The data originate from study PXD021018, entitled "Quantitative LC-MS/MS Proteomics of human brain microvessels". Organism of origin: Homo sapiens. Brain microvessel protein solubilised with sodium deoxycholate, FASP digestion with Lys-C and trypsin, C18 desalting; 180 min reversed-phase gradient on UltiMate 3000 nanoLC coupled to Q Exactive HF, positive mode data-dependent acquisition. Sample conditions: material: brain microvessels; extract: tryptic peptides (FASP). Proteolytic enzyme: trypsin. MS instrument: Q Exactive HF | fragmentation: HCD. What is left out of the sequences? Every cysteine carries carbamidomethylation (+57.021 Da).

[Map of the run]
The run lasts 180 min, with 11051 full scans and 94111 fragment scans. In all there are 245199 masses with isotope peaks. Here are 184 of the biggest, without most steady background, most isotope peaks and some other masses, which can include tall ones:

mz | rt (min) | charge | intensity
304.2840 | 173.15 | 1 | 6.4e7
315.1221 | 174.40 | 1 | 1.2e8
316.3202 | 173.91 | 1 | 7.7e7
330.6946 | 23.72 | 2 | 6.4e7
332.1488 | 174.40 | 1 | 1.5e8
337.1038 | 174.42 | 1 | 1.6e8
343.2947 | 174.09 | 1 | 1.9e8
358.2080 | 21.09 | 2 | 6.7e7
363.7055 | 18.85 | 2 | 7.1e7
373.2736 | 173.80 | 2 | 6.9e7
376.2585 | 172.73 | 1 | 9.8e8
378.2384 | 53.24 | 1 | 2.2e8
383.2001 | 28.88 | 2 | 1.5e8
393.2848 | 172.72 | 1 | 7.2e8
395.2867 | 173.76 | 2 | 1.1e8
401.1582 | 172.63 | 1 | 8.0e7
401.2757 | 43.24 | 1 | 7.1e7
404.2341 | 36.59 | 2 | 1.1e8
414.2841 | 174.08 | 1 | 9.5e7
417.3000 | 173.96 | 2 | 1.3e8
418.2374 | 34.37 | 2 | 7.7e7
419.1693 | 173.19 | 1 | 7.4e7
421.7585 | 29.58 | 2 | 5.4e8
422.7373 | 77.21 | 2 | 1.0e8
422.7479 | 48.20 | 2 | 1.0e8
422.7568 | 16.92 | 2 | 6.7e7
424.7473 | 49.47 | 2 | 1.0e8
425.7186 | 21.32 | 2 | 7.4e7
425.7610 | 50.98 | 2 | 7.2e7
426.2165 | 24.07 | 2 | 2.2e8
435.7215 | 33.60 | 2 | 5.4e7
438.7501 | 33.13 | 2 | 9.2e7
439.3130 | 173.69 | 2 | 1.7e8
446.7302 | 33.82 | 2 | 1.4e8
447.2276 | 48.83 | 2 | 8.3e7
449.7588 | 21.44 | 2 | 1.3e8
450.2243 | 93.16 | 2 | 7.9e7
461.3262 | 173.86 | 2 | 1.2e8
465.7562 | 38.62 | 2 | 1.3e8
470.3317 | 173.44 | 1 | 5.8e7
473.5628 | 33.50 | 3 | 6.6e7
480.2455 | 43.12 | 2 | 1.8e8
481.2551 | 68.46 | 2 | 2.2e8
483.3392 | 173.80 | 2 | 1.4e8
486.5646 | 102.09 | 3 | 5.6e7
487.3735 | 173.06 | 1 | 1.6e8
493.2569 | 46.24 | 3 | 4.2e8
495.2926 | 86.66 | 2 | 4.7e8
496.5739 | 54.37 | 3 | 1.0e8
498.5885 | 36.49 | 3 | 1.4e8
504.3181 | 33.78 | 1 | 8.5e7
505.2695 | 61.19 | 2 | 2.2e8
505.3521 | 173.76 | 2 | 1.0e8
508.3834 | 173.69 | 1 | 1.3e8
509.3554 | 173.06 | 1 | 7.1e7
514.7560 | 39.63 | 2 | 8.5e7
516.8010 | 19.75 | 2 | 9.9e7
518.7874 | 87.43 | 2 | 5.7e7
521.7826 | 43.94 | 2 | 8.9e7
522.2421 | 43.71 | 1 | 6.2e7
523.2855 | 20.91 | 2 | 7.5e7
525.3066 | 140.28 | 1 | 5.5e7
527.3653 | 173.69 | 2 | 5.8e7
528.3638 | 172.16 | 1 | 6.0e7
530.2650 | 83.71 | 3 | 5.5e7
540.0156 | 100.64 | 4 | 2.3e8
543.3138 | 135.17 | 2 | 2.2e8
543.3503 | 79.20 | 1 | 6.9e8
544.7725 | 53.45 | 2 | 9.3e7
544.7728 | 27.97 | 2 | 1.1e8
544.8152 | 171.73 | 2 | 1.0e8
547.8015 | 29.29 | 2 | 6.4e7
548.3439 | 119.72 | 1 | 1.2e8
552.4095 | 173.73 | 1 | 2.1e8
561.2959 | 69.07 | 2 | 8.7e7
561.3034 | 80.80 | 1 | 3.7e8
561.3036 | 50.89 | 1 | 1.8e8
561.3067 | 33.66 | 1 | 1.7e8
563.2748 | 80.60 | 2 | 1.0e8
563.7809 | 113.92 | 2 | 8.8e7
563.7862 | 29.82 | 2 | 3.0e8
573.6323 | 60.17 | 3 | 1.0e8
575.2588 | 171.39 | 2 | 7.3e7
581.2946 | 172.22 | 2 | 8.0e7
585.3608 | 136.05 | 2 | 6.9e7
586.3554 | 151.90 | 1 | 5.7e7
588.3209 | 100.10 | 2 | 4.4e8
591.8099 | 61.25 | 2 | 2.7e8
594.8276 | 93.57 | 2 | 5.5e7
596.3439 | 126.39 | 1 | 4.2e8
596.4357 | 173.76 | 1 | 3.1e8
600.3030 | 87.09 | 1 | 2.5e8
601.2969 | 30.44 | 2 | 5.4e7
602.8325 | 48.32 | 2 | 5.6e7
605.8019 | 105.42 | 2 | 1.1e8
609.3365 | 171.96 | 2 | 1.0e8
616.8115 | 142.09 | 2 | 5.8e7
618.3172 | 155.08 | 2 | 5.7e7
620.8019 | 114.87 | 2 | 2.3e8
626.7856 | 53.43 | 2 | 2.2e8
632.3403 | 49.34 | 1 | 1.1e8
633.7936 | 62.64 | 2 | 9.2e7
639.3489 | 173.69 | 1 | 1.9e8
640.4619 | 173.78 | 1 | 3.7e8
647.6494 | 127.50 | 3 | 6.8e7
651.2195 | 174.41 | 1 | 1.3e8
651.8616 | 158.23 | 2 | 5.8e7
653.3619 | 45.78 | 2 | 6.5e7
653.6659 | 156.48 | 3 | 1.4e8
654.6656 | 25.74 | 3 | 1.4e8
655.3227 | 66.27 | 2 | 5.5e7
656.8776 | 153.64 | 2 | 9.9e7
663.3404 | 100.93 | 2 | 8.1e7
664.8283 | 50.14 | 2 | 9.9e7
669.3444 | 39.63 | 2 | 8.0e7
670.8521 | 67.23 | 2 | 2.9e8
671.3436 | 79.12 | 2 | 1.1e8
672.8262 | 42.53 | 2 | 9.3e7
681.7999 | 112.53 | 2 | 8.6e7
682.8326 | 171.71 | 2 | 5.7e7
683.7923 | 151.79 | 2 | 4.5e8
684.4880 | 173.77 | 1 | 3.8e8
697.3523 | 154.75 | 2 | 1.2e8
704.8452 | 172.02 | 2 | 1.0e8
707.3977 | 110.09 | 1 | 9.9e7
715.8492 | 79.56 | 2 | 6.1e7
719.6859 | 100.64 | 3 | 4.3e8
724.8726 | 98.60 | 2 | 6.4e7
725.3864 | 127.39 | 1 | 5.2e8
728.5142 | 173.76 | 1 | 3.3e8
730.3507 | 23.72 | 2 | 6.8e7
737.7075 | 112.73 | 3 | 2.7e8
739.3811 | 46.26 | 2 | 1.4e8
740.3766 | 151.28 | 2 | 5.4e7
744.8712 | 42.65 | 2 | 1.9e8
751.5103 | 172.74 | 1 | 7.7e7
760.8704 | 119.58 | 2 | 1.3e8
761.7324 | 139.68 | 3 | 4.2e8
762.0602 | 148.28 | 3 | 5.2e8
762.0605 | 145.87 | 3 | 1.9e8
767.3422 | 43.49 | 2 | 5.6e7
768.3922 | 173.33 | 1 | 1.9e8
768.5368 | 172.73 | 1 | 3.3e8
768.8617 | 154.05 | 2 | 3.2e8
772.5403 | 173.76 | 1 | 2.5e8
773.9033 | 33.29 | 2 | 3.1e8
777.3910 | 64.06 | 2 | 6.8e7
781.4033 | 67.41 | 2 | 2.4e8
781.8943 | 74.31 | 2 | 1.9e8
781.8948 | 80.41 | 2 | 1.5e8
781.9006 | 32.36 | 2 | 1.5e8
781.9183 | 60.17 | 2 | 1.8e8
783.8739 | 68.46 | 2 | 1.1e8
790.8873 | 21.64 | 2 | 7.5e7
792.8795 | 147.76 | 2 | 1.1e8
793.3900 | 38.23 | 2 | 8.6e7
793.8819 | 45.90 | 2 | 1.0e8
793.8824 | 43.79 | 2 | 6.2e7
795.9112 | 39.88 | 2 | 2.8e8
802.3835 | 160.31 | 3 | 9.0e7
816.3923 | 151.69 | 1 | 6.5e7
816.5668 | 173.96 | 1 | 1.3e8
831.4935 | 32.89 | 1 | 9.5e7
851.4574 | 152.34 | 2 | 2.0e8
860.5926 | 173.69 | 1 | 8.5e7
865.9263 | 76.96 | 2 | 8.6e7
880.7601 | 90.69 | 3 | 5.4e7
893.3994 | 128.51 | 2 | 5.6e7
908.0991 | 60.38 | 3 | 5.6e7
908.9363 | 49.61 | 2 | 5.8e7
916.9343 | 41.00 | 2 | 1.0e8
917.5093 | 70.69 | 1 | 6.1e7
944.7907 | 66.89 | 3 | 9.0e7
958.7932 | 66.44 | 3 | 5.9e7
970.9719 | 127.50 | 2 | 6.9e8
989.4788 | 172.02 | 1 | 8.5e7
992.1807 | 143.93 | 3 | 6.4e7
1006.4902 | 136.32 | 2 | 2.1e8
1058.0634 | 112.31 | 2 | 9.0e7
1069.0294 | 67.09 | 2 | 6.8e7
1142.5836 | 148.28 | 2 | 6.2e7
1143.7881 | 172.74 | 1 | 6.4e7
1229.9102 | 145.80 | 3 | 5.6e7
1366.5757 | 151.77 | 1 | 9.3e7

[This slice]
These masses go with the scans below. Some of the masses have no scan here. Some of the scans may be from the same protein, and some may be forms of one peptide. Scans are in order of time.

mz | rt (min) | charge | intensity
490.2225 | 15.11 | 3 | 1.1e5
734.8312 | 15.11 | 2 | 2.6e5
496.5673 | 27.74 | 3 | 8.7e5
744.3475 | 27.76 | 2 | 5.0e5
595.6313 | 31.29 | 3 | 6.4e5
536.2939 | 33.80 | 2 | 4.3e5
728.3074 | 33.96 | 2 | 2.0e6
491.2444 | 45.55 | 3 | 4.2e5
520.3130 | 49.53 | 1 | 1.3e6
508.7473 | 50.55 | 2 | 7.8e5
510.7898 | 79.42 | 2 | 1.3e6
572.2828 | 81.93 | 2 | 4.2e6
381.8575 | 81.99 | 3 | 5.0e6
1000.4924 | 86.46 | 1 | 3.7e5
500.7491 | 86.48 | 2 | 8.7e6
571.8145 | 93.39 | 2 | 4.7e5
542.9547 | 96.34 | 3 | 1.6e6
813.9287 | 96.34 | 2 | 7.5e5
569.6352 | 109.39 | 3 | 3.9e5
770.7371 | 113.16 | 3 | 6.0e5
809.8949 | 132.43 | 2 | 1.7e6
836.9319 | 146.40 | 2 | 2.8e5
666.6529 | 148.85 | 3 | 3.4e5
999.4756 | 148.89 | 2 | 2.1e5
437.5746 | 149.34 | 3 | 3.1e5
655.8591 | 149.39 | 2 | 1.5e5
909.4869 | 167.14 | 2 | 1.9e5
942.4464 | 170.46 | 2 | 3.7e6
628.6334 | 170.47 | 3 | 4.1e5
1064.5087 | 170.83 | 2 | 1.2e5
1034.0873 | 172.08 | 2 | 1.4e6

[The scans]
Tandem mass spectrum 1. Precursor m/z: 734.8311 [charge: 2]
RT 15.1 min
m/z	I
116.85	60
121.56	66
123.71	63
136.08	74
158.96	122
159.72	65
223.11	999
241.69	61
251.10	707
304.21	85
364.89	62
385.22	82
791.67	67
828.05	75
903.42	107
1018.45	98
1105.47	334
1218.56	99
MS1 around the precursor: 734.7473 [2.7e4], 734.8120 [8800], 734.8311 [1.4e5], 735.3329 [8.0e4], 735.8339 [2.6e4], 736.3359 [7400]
Proposed sequence: SYLSDSGSTGEHTK, 90%
Fragment ions: y3 (385.22) | y9 (903.42) | y10 (1018.45) | y11 (1105.47) | y12 (1218.56) | b2 (251.10) | a2 (223.11) | Y immonium (136.08)

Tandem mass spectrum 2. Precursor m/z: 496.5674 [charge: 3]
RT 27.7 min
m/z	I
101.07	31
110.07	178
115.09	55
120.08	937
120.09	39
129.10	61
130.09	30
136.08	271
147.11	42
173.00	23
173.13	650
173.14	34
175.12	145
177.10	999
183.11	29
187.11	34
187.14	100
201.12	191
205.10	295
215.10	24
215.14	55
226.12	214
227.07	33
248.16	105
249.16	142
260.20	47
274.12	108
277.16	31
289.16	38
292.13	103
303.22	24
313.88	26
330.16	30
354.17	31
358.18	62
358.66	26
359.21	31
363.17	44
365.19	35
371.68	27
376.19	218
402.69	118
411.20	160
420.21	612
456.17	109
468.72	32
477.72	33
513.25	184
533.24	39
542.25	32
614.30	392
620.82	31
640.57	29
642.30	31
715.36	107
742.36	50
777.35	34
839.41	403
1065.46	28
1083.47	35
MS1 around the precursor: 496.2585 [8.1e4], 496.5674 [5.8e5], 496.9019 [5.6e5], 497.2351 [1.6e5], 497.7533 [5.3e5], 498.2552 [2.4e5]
Proposed sequence: GFSLEDPQTHSNR, 99%
Fragment ions: y1 (175.12) | y2 (289.16) | y3 (376.19) | y4 (513.25) | y5 (614.30) | y6 (742.36) | y6^2+ (371.68) | y7 (839.41) | y7^2+ (420.21) | y8^2+ (477.72) | y9^2+ (542.25) | y11^2+ (642.30) | b2 (205.10) | b3 (292.13) | y3-H2O (358.18) | y6-NH3^2+ (363.17) | y7-H2O^2+ (411.20) | y8-H2O^2+ (468.72) | y9-H2O (1065.46) | y9-H2O^2+ (533.24) | b3-H2O (274.12) | a2 (177.10) | int(SL-CO) (173.13) | int(SL-H2O) (183.11) | int(SL) (201.12) | int(PQ) (226.12) | int(SLE) (330.16) | Q immonium (101.07) | H immonium (110.07) | F immonium (120.08)

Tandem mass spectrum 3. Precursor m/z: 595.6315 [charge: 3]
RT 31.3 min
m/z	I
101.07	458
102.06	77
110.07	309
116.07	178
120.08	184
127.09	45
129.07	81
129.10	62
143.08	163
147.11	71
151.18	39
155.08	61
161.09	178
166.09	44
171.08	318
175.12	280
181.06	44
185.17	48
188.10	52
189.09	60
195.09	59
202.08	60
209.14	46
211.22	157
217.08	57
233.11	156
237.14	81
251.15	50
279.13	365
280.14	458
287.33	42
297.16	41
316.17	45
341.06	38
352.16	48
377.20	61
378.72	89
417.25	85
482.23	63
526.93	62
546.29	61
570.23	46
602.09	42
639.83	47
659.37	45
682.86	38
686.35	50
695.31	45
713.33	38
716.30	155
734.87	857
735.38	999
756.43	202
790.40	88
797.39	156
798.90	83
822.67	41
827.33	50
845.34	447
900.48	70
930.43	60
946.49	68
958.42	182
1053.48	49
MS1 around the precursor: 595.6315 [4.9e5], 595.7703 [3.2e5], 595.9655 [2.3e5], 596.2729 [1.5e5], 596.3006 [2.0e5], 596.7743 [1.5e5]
Proposed sequence: STQPGREEGSPLELER, 99%
Fragment ions: y1 (175.12) | y3 (417.25) | y4 (546.29) | y5 (659.37) | y6 (756.43) | y6^2+ (378.72) | y8 (900.48) | y12^2+ (686.35) | y13^2+ (734.87) | y14^2+ (798.90) | b2 (189.09) | y14-NH3^2+ (790.40) | b2-H2O (171.08) | a2 (161.09) | Q immonium (101.07) | E immonium (102.06) | y13^2+ M+1 (735.38)

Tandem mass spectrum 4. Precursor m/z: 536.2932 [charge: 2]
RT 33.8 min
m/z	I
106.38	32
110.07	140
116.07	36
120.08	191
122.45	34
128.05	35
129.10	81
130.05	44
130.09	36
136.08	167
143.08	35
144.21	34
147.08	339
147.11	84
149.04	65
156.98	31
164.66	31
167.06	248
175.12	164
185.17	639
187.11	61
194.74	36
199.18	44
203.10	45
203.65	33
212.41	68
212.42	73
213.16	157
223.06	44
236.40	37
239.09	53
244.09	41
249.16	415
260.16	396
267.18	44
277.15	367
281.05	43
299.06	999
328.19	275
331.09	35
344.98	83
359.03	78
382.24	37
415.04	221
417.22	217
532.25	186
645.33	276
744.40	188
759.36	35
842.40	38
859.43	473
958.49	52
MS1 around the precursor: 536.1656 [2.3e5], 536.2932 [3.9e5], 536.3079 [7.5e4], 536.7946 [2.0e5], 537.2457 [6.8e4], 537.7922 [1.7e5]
Proposed sequence: IVDVIDQNR, 99%
Fragment ions: y1 (175.12) | y3 (417.22) | y4 (532.25) | y5 (645.33) | y6 (744.40) | y7 (859.43) | y8 (958.49) | b2 (213.16) | b3 (328.19) | y7-NH3 (842.40) | a2 (185.17)

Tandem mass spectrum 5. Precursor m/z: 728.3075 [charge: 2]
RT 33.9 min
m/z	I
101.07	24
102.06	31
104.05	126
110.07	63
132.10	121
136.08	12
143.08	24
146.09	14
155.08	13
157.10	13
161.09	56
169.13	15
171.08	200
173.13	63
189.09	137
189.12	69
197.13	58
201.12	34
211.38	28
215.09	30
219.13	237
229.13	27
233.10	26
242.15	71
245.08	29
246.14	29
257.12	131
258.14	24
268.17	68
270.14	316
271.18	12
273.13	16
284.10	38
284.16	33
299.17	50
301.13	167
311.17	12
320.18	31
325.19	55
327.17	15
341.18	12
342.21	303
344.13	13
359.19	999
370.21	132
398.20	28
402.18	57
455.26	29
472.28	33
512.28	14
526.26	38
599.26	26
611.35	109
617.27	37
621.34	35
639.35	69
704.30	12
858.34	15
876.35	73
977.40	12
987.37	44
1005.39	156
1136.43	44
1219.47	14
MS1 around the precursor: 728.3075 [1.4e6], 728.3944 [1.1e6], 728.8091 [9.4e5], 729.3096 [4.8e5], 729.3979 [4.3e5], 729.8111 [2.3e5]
Proposed sequence: YHTSQSGDEMTSL, 99%
Fragment ions: y1 (132.10) | y2 (219.13) | y3 (320.18) | b2 (301.13) | b3 (402.18) | b5 (617.27) | b6 (704.30) | b8 (876.35) | b9 (1005.39) | b10 (1136.43) | y2-H2O (201.12) | b5-H2O (599.26) | b8-H2O (858.34) | b9-H2O (987.37) | b11-H2O (1219.47) | a2 (273.13) | a9 (977.40) | Q immonium (101.07) | E immonium (102.06) | M immonium (104.05) | H immonium (110.07) | Y immonium (136.08)

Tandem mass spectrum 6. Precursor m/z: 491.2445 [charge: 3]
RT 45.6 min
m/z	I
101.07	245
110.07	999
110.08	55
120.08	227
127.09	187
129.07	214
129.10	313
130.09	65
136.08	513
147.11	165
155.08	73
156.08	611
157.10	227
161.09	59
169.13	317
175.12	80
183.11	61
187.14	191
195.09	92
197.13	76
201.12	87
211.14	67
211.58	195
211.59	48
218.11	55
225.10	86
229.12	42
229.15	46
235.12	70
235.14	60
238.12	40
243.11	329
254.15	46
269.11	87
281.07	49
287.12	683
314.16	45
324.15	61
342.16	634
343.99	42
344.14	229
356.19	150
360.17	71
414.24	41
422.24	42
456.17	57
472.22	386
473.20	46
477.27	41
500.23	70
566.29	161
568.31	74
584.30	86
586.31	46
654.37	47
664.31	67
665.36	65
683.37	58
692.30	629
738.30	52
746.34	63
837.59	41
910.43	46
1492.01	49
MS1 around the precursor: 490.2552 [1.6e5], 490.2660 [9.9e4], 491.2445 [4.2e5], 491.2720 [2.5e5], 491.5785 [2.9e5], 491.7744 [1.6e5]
Proposed sequence: RAEDYGPVEVISH, 99%
Fragment ions: y1 (156.08) | y2 (243.11) | y3 (356.19) | y5 (584.30) | y6 (683.37) | b4 (472.22) | b6 (692.30) | y2-H2O (225.10) | y5-H2O (566.29) | y6-H2O (665.36) | b9-H2O^2+ (500.23) | a6 (664.31) | int(GP-CO) (127.09) | int(GP) (155.08) | int(PV-CO) (169.13) | int(IS-H2O) (183.11) | int(PV) (197.13) | int(IS) (201.12) | int(VE) (229.12) | int(GPV) (254.15) | H immonium (110.07) | Y immonium (136.08)

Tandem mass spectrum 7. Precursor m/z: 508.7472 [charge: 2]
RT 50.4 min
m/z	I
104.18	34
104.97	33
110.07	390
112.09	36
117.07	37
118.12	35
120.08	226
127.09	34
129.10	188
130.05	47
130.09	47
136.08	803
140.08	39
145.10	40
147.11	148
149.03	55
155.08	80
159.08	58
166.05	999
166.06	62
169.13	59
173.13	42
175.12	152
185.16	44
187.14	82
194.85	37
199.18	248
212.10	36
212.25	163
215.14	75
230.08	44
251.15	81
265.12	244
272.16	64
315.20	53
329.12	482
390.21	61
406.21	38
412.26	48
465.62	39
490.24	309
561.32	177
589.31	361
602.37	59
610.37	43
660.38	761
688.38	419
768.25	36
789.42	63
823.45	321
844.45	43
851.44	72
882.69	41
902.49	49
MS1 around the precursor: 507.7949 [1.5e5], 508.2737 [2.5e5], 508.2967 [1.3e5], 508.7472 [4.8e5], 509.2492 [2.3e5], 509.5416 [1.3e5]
Proposed sequence: RGFEVVYM[Oxidation], 98%
Fragment ions: y1 (166.05) | y2 (329.12) | b4 (490.24) | b5 (589.31) | b6 (688.38) | b7 (851.44) | y2-CH4SO (265.12) | a5 (561.32) | a6 (660.38) | a7 (823.45) | R-NH3 immonium (112.09) | F immonium (120.08) | Y immonium (136.08)

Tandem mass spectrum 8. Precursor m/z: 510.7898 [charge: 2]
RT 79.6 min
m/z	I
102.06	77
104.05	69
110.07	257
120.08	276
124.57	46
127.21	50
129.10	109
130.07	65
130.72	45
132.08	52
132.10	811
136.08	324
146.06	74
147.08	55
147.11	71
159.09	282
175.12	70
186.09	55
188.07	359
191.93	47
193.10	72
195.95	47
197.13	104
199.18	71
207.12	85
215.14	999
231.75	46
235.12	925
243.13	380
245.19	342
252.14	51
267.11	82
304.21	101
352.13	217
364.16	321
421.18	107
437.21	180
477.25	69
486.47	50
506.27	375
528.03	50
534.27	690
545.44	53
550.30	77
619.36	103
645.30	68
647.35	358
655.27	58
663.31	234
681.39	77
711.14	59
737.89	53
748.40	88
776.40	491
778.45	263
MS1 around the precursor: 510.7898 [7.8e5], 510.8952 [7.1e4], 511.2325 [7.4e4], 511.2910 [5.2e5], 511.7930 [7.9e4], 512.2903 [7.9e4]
Proposed sequence: LEPHEGLLL, 99%
Fragment ions: y1 (132.10) | y2 (245.19) | y6 (681.39) | y7 (778.45) | b2 (243.13) | b4 (477.25) | b6 (663.31) | b7 (776.40) | b6-H2O (645.30) | a2 (215.14) | a7 (748.40) | int(EPH) (364.16) | int(PHEG) (421.18) | int(HEGL) (437.21) | int(PHEGL) (534.27) | int(PHEGLL) (647.35) | E immonium (102.06) | H immonium (110.07)

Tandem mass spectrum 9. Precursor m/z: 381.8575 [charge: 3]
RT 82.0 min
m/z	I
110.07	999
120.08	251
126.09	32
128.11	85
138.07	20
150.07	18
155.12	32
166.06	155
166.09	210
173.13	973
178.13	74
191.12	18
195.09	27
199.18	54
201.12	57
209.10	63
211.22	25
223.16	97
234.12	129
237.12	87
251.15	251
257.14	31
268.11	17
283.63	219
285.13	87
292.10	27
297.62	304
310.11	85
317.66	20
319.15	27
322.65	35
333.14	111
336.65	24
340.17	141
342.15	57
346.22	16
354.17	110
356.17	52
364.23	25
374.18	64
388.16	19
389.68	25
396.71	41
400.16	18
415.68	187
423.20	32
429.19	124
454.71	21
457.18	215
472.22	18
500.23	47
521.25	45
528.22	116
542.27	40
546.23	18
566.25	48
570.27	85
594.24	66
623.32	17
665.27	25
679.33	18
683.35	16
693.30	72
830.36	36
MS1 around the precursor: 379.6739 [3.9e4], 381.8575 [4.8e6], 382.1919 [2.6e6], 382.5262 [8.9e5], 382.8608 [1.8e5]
Proposed sequence: SLLHGDFHAF, 99%
Fragment ions: y1 (166.09) | y2 (237.12) | y3 (374.18) | y4 (521.25) | y6 (693.30) | y7 (830.36) | y7^2+ (415.68) | y8^2+ (472.22) | b2 (201.12) | b6 (623.32) | y3-H2O (356.17) | a2 (173.13) | int(HG) (195.09) | int(HA) (209.10) | int(LH-CO) (223.16) | int(LH) (251.15) | int(FH-CO) (257.14) | int(FH) (285.13) | int(HGD) (310.11) | int(LLH) (364.23) | int(DFH) (400.16) | int(LHGD) (423.20) | int(HGDF) (457.18) | H immonium (110.07) | F immonium (120.08)

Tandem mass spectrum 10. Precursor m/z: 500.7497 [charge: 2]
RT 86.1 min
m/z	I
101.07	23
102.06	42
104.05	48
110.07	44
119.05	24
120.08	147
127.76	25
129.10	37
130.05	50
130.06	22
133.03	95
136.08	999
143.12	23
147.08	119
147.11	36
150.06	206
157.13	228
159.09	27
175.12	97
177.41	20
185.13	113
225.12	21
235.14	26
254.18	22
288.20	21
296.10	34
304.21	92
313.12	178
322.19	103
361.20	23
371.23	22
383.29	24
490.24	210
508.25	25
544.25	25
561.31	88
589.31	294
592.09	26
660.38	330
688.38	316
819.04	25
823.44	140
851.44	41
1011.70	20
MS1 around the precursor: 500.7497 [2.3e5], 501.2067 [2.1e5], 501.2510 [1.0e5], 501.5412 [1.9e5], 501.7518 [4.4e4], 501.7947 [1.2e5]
Against scan 7, the neutral mass is about 16.00 Da lighter. Recurring here: that scan's b4, b5, b6 and b7. Shifted by that mass: that scan's y1 to 150.06, y2 to 313.12.
Proposed sequence: RGFEVVYM, 98%
Fragment ions: y1 (150.06) | y2 (313.12) | b3 (361.20) | b4 (490.24) | b5 (589.31) | b6 (688.38) | b7 (851.44) | a5 (561.31) | a6 (660.38) | a7 (823.44) | E immonium (102.06) | M immonium (104.05) | F immonium (120.08) | Y immonium (136.08)

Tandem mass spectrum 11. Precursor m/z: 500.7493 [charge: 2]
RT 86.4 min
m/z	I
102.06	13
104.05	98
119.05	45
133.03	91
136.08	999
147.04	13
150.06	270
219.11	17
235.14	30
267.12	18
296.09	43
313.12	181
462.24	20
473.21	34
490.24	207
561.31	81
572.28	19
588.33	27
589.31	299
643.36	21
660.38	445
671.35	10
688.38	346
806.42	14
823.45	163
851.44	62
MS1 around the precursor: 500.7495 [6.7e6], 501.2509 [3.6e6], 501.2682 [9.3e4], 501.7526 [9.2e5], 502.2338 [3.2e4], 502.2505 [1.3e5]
Same precursor as scan 10 and at about the same time. The peaks in common include that scan's b4, b5, b6, b7, y1 and y2.
Proposed sequence: RGFEVVYM, 99%
Fragment ions: y1 (150.06) | y2 (313.12) | b4 (490.24) | b5 (589.31) | b6 (688.38) | b7 (851.44) | b4-NH3 (473.21) | b5-NH3 (572.28) | b6-NH3 (671.35) | a4 (462.24) | a5 (561.31) | a6 (660.38) | a7 (823.45) | E immonium (102.06) | M immonium (104.05) | Y immonium (136.08)

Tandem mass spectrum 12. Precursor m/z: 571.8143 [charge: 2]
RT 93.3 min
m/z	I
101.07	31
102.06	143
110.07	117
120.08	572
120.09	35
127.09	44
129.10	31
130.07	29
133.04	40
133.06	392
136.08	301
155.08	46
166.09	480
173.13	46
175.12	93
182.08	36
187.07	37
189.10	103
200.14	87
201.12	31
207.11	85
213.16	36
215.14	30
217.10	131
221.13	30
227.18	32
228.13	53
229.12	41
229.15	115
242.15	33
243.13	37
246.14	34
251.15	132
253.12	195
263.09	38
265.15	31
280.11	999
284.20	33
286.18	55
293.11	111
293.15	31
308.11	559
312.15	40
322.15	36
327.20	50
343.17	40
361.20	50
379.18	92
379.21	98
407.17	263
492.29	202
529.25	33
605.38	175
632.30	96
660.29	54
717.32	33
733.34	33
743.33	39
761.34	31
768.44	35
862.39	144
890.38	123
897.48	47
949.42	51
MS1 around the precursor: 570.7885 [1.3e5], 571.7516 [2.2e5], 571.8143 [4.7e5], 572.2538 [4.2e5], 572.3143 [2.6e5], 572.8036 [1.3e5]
Proposed sequence: HLQIIYEIN, 99%
Fragment ions: y1 (133.06) | y2 (246.14) | b2 (251.15) | b3 (379.21) | b4 (492.29) | b5 (605.38) | b6 (768.44) | b7 (897.48) | y2-H2O (228.13) | y2-NH3 (229.12) | b3-H2O (361.20) | Q immonium (101.07) | E immonium (102.06) | H immonium (110.07) | Y immonium (136.08)

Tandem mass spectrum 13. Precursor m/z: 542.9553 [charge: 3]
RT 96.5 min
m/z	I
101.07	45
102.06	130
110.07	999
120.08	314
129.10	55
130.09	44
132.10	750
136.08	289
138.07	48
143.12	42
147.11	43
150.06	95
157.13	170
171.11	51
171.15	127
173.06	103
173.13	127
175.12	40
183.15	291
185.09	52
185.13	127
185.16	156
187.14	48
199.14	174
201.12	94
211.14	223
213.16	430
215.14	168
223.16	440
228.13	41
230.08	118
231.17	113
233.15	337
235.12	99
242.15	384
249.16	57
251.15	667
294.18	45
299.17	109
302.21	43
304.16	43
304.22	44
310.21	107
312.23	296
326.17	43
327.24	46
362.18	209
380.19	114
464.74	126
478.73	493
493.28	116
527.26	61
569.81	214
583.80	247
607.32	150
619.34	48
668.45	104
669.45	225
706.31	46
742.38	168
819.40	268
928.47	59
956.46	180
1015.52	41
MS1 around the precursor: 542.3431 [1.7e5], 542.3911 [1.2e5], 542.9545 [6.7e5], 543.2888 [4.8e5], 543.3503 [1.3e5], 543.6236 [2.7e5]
Proposed sequence: HLEINPDHPIVETL, 99%
Fragment ions: y1 (132.10) | y2 (233.15) | b2 (251.15) | b3 (380.19) | b4 (493.28) | b5 (607.32) | b5^2+ (304.16) | b7 (819.40) | b8 (956.46) | b8^2+ (478.73) | b9^2+ (527.26) | b10^2+ (583.80) | y2-H2O (215.14) | b3-H2O (362.18) | a2 (223.16) | a8 (928.47) | int(PI-CO) (183.15) | int(IV-CO) (185.16) | int(PI) (211.14) | int(IV) (213.16) | int(IN) (228.13) | int(HP) (235.12) | int(PIV) (310.21) | E immonium (102.06) | H immonium (110.07)

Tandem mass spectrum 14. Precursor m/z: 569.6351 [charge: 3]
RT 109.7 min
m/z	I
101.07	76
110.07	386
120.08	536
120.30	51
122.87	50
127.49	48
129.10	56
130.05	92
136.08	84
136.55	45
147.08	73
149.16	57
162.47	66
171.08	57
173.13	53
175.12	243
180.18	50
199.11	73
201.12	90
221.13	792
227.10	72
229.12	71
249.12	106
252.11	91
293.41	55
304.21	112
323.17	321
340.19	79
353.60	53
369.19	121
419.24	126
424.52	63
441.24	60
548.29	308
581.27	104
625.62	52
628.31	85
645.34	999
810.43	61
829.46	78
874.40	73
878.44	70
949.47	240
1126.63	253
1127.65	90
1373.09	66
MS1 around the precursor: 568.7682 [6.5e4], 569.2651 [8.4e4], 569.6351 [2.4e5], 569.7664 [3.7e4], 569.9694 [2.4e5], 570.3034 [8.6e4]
Proposed sequence: LNDTHPSLAIPELMR, 98%
Fragment ions: y1 (175.12) | y3 (419.24) | y4 (548.29) | y5 (645.34) | y5^2+ (323.17) | y7 (829.46) | y10 (1126.63) | b5 (581.27) | b8 (878.44) | b9 (949.47) | y5-NH3 (628.31) | int(SL-CO) (173.13) | int(PE-CO) (199.11) | int(SL) (201.12) | int(PE) (227.10) | int(IPE) (340.19) | H immonium (110.07)

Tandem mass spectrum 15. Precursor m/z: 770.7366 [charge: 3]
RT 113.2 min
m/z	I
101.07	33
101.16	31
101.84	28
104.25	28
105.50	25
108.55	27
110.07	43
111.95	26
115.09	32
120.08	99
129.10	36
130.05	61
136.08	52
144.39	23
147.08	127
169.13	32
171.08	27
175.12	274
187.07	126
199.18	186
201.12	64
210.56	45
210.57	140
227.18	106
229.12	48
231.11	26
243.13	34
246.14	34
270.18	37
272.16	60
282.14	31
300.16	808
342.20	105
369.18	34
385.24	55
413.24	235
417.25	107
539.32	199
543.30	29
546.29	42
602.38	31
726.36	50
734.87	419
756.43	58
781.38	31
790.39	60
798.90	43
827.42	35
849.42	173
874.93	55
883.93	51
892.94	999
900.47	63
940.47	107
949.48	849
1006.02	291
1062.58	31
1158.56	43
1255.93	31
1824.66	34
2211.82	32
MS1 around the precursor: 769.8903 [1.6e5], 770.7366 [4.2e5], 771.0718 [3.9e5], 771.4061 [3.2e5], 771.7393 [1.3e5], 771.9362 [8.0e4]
Relative to scan 3, this peptide measures about 525.32 Da heavier. Recurring here: scan 3's y1, y3, y4, y6, y8, y13^2+ and y14^2+.
Proposed sequence: ADLLLSTQPGREEGSPLELER, 99%
Fragment ions: y1 (175.12) | y3 (417.25) | y4 (546.29) | y6 (756.43) | y8 (900.47) | y10 (1158.56) | y13^2+ (734.87) | y14^2+ (798.90) | y15^2+ (849.42) | y16^2+ (892.94) | y17^2+ (949.48) | y18^2+ (1006.02) | b2 (187.07) | b3 (300.16) | b4 (413.24) | y13-NH3^2+ (726.36) | y14-NH3^2+ (790.39) | y16-H2O^2+ (883.93) | y17-H2O^2+ (940.47) | b3-H2O (282.14) | a3 (272.16) | a4 (385.24) | int(LL-CO) (199.18) | int(LS) (201.12) | int(LL) (227.18) | int(DL) (229.12) | int(LE) (243.13) | int(DLL) (342.20) | Q immonium (101.07)

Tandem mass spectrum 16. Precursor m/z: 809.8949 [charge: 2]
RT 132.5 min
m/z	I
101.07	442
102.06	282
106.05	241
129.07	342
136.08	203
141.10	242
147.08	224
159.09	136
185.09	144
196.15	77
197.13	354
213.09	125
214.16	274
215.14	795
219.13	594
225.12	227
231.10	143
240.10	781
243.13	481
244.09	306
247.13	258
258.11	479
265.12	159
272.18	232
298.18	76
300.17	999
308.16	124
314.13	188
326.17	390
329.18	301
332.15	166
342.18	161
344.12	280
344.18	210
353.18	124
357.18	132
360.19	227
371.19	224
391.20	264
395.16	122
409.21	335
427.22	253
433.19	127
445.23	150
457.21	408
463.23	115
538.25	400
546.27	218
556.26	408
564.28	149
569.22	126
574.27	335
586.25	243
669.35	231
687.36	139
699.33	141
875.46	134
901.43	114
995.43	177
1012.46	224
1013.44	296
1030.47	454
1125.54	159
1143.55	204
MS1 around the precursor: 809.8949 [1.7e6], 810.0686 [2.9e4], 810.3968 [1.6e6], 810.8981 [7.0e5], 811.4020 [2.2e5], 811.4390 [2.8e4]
Proposed sequence: ELTTEIDNNIEQIS, 99%
Fragment ions: y1 (106.05) | y2 (219.13) | b2 (243.13) | b3 (344.18) | b4 (445.23) | b5 (574.27) | b6 (687.36) | b9 (1030.47) | b10 (1143.55) | y3-H2O (329.18) | b2-H2O (225.12) | b3-H2O (326.17) | b4-H2O (427.22) | b5-H2O (556.26) | b6-H2O (669.35) | b9-H2O (1012.46) | b9-NH3 (1013.44) | b10-H2O (1125.54) | a1 (102.06) | a2 (215.14) | int(TTE-H2O) (314.13) | int(TTE) (332.15) | int(NNI) (342.18) | int(DNN) (344.12) | int(IEQ-H2O) (353.18) | int(NIE) (357.18) | int(IEQ) (371.19) | int(IDNN) (457.21) | Q immonium (101.07)

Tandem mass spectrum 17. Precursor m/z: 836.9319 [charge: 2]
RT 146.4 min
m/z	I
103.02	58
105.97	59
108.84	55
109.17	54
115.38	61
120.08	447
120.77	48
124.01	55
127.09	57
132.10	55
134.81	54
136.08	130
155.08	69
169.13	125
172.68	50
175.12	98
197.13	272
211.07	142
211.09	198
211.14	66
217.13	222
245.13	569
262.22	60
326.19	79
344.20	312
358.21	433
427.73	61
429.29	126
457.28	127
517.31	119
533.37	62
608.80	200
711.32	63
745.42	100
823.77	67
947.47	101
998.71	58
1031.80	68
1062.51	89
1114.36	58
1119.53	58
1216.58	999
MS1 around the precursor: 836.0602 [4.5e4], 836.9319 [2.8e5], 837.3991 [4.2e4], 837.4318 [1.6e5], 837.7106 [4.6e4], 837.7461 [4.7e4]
Proposed sequence: VPFLPGDSDLDQLTR, 99%
Fragment ions: y1 (175.12) | y4 (517.31) | y6 (745.42) | y8 (947.47) | y9 (1062.51) | y10 (1119.53) | y11 (1216.58) | y11^2+ (608.80) | b2 (197.13) | b3 (344.20) | b4 (457.28) | b3-H2O (326.19) | a2 (169.13) | a4 (429.29) | int(PG-CO) (127.09) | int(PG) (155.08) | int(LP) (211.14) | int(PF-CO) (217.13) | int(PF) (245.13) | int(PFL) (358.21) | F immonium (120.08)

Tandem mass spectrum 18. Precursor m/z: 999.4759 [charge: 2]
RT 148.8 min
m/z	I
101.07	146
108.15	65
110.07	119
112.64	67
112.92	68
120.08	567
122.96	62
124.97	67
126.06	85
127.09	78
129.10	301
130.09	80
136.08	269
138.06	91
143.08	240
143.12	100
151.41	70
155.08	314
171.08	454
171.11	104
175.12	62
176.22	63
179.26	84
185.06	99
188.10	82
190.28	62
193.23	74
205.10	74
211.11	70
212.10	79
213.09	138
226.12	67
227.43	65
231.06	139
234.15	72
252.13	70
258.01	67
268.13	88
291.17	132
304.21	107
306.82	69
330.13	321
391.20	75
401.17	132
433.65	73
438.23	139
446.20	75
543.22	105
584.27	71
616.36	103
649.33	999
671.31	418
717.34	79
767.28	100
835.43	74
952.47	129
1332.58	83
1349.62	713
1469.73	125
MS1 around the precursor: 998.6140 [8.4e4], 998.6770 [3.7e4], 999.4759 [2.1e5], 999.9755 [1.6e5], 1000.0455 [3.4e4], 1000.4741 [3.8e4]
Proposed sequence: DDVAQTDLLQIDPNFGSK, carrying a sodium ion in place of a proton (+21.982 Da) at an undetermined site, 90%
Fragment ions: y2 (234.15) | y3 (291.17) | y4 (438.23) | y6 (649.33) | y13 (1469.73) | b2 (231.06) | b3 (330.13) | b4 (401.17) | b7 (767.28) | b12 (1349.62) | y1-H2O (129.10) | y1-NH3 (130.09) | b12-NH3 (1332.58) | int(VA-CO) (143.12) | int(VA) (171.11) | int(FG) (205.10) | int(PN) (212.10) | int(DP) (213.09) | Q immonium (101.07) | F immonium (120.08)

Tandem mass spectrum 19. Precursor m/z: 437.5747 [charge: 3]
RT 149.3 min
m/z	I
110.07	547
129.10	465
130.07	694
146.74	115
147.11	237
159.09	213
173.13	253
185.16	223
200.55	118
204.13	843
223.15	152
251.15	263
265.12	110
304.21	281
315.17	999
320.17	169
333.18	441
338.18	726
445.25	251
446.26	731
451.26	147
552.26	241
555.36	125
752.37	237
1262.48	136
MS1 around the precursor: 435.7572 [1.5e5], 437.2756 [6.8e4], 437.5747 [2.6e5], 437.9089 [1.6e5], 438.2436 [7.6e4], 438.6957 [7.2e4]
Proposed sequence: SIHLWDLLEGK, 99%
Fragment ions: y1 (147.11) | y2 (204.13) | y3 (333.18) | y4 (446.26) | b3 (338.18) | b4 (451.26) | b6 (752.37) | y1-H2O (129.10) | y3-H2O (315.17) | b3-H2O (320.17) | a2 (173.13) | int(IH-CO) (223.15) | int(IH) (251.15) | int(HLWD) (552.26) | H immonium (110.07) | W immonium (159.09)

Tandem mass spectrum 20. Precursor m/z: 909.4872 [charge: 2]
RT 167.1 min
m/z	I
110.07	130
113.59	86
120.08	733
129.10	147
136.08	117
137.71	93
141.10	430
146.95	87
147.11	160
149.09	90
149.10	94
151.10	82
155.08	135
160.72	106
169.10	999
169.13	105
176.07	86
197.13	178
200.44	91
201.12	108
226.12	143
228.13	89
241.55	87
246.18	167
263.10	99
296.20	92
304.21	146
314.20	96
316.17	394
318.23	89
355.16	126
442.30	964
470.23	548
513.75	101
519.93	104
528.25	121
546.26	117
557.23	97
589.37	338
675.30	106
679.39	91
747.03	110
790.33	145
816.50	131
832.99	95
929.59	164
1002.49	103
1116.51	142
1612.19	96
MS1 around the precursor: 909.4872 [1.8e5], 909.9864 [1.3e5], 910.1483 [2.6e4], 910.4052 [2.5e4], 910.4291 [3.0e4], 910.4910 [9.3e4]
Proposed sequence: PAFTEEDVLNIFPVVK, 99%
Fragment ions: y1 (147.11) | y2 (246.18) | y4 (442.30) | y5 (589.37) | y7 (816.50) | y8 (929.59) | b2 (169.10) | b3 (316.17) | b5 (546.26) | b6 (675.30) | b7 (790.33) | b9 (1002.49) | b10 (1116.51) | y1-H2O (129.10) | b5-H2O (528.25) | a2 (141.10) | int(PV-CO) (169.13) | int(PV) (197.13) | int(LN) (228.13) | int(PVV) (296.20) | F immonium (120.08)

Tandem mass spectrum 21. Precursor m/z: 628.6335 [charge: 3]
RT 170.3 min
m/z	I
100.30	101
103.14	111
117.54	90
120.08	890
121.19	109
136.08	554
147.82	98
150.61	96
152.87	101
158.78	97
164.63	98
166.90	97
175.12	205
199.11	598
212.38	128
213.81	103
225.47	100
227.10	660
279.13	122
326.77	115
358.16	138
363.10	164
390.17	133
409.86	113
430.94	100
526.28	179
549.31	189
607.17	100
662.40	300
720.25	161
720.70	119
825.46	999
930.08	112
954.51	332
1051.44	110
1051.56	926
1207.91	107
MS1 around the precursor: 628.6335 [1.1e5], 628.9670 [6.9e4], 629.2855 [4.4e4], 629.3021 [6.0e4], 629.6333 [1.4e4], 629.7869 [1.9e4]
Proposed sequence: DSCDELIPEYLNFIR, 99%
Fragment ions: y1 (175.12) | y4 (549.31) | y5 (662.40) | y6 (825.46) | y7 (954.51) | y8 (1051.56) | y8^2+ (526.28) | b3 (363.10) | b5 (607.17) | b6 (720.25) | int(PE-CO) (199.11) | int(PE) (227.10) | int(DEL) (358.16) | int(PEY) (390.17) | F immonium (120.08) | Y immonium (136.08)

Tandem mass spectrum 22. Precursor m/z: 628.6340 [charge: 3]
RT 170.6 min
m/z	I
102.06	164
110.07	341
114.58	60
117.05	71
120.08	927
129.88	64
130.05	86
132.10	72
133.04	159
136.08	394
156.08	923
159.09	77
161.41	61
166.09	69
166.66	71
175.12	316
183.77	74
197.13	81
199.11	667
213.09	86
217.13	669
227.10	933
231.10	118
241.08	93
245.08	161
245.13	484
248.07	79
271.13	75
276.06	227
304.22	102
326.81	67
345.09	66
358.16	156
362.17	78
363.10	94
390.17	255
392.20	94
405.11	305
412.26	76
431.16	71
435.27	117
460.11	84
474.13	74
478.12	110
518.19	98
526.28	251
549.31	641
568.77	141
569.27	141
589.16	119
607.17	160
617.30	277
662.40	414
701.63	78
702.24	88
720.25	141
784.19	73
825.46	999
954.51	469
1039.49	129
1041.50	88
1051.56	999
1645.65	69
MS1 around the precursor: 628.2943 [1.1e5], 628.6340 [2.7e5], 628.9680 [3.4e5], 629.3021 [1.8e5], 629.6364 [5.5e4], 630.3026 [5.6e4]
Same precursor as scan 21 and at about the same time. Shared peaks include that scan's b6, y1, y4, y5, y6, y7, y8 and y8^2+.
Proposed sequence: DSCDELIPEYLNFIR, 98%
Fragment ions: y1 (175.12) | y3 (435.27) | y4 (549.31) | y5 (662.40) | y6 (825.46) | y7 (954.51) | y8 (1051.56) | y8^2+ (526.28) | b3 (363.10) | b4 (478.12) | b5 (607.17) | b6 (720.25) | b3-H2O (345.09) | b4-H2O (460.11) | b5-H2O (589.16) | b6-H2O (702.24) | int(PE-CO) (199.11) | int(PE) (227.10) | int(DE) (245.08) | int(SC) (248.07) | int(CD) (276.06) | int(DEL) (358.16) | int(PEY) (390.17) | int(CDE) (405.11) | int(CDEL) (518.19) | E immonium (102.06) | F immonium (120.08) | C(cam) immonium (133.04) | Y immonium (136.08)

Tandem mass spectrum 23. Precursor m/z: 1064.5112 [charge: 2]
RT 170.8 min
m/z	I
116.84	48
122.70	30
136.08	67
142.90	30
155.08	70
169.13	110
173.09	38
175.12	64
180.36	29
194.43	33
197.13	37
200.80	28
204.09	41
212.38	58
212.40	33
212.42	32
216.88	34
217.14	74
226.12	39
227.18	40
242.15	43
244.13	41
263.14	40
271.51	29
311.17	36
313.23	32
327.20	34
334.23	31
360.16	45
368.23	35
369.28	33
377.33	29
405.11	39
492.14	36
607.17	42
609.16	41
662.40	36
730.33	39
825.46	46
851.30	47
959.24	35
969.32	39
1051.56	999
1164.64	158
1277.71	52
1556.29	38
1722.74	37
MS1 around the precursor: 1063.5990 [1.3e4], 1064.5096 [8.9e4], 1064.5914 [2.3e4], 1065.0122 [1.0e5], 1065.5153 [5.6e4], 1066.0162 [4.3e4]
Relative to scan 22, the neutral mass is about 244.13 Da heavier. Recurring here: scan 22's y1, y5, y6 and y8. Moved by the same mass: that scan's b5 to 851.30 (b7 here).
Proposed sequence: IMDSCDELIPEYLNFIR, 90%
Fragment ions: y1 (175.12) | y5 (662.40) | y6 (825.46) | y8 (1051.56) | y9 (1164.64) | y10 (1277.71) | b3 (360.16) | b7 (851.30) | a2 (217.14) | int(LI) (227.18) | int(CDE) (405.11) | Y immonium (136.08)

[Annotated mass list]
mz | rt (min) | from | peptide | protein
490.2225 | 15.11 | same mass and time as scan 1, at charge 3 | SYLSDSGSTGEHTK | SLC3A2
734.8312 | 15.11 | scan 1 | SYLSDSGSTGEHTK | SLC3A2
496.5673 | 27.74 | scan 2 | GFSLEDPQTHSNR | HSP90AB1
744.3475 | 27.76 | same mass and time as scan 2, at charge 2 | GFSLEDPQTHSNR | HSP90AB1
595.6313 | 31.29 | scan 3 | STQPGREEGSPLELER | SLC3A2
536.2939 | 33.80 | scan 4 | IVDVIDQNR | RPL14
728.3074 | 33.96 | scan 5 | YHTSQSGDEMTSL | HSP90AB1
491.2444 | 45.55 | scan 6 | RAEDYGPVEVISH | CLPTM1
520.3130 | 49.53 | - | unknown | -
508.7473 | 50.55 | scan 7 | RGFEVVYM[Oxidation] | HSP90AB1
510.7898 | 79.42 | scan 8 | LEPHEGLLL | SLC3A2
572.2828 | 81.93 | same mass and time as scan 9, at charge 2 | SLLHGDFHAF | SLC3A2
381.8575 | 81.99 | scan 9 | SLLHGDFHAF | SLC3A2
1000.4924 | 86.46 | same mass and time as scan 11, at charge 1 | RGFEVVYM | HSP90AB1
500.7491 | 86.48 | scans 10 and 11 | RGFEVVYM | HSP90AB1
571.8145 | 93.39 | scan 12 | HLQIIYEIN | PYGM
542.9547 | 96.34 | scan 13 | HLEINPDHPIVETL | HSP90AB1
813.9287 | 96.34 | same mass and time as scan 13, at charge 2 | HLEINPDHPIVETL | HSP90AB1
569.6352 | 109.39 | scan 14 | LNDTHPSLAIPELMR | PYGM
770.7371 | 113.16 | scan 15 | ADLLLSTQPGREEGSPLELER | SLC3A2
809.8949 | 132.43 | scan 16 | ELTTEIDNNIEQIS | KRT10 (or a close relative), a contaminant
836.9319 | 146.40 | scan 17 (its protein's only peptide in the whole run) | VPFLPGDSDLDQLTR | CDK7 (rests on one peptide)
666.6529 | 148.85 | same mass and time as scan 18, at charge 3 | DDVAQTDLLQIDPNFGSK and a sodium ion in place of a proton (+21.982 Da), position not fixed by the fragments | SLC3A2
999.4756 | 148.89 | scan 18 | DDVAQTDLLQIDPNFGSK + a sodium ion in place of a proton (+21.982 Da) (site open) | SLC3A2
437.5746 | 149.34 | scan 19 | SIHLWDLLEGK | CAPRIN1
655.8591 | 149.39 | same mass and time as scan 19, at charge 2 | SIHLWDLLEGK | CAPRIN1
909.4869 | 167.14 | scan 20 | PAFTEEDVLNIFPVVK | CLUH
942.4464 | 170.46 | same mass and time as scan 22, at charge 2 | DSCDELIPEYLNFIR | HSP90AB1
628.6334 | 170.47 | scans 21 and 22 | DSCDELIPEYLNFIR | HSP90AB1
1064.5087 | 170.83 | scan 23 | IMDSCDELIPEYLNFIR | HSP90AB1
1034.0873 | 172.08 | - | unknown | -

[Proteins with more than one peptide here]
- Scans 1, 3, 8, 9, 15 and 18: 6 peptides of Amino acid transporter heavy chain SLC3A2 (SLC3A2, P08195). These scans cover residues 270-287, 403-416, 535-544, 593-613 and 616-624 of its 630 residues.
- Scans 2, 5, 7, 10, 11, 13, 21, 22 and 23: 6 peptides of Heat shock protein HSP 90-beta (HSP90AB1, P08238). These scans cover residues 362-378, 457-469, 506-513, 625-638 and 667-679 of its 724 residues.
- Scans 12 and 14: 2 peptides of Glycogen phosphorylase, muscle form (PYGM, P11217). These scans cover residues 338-352 and 400-408 of its 842 residues.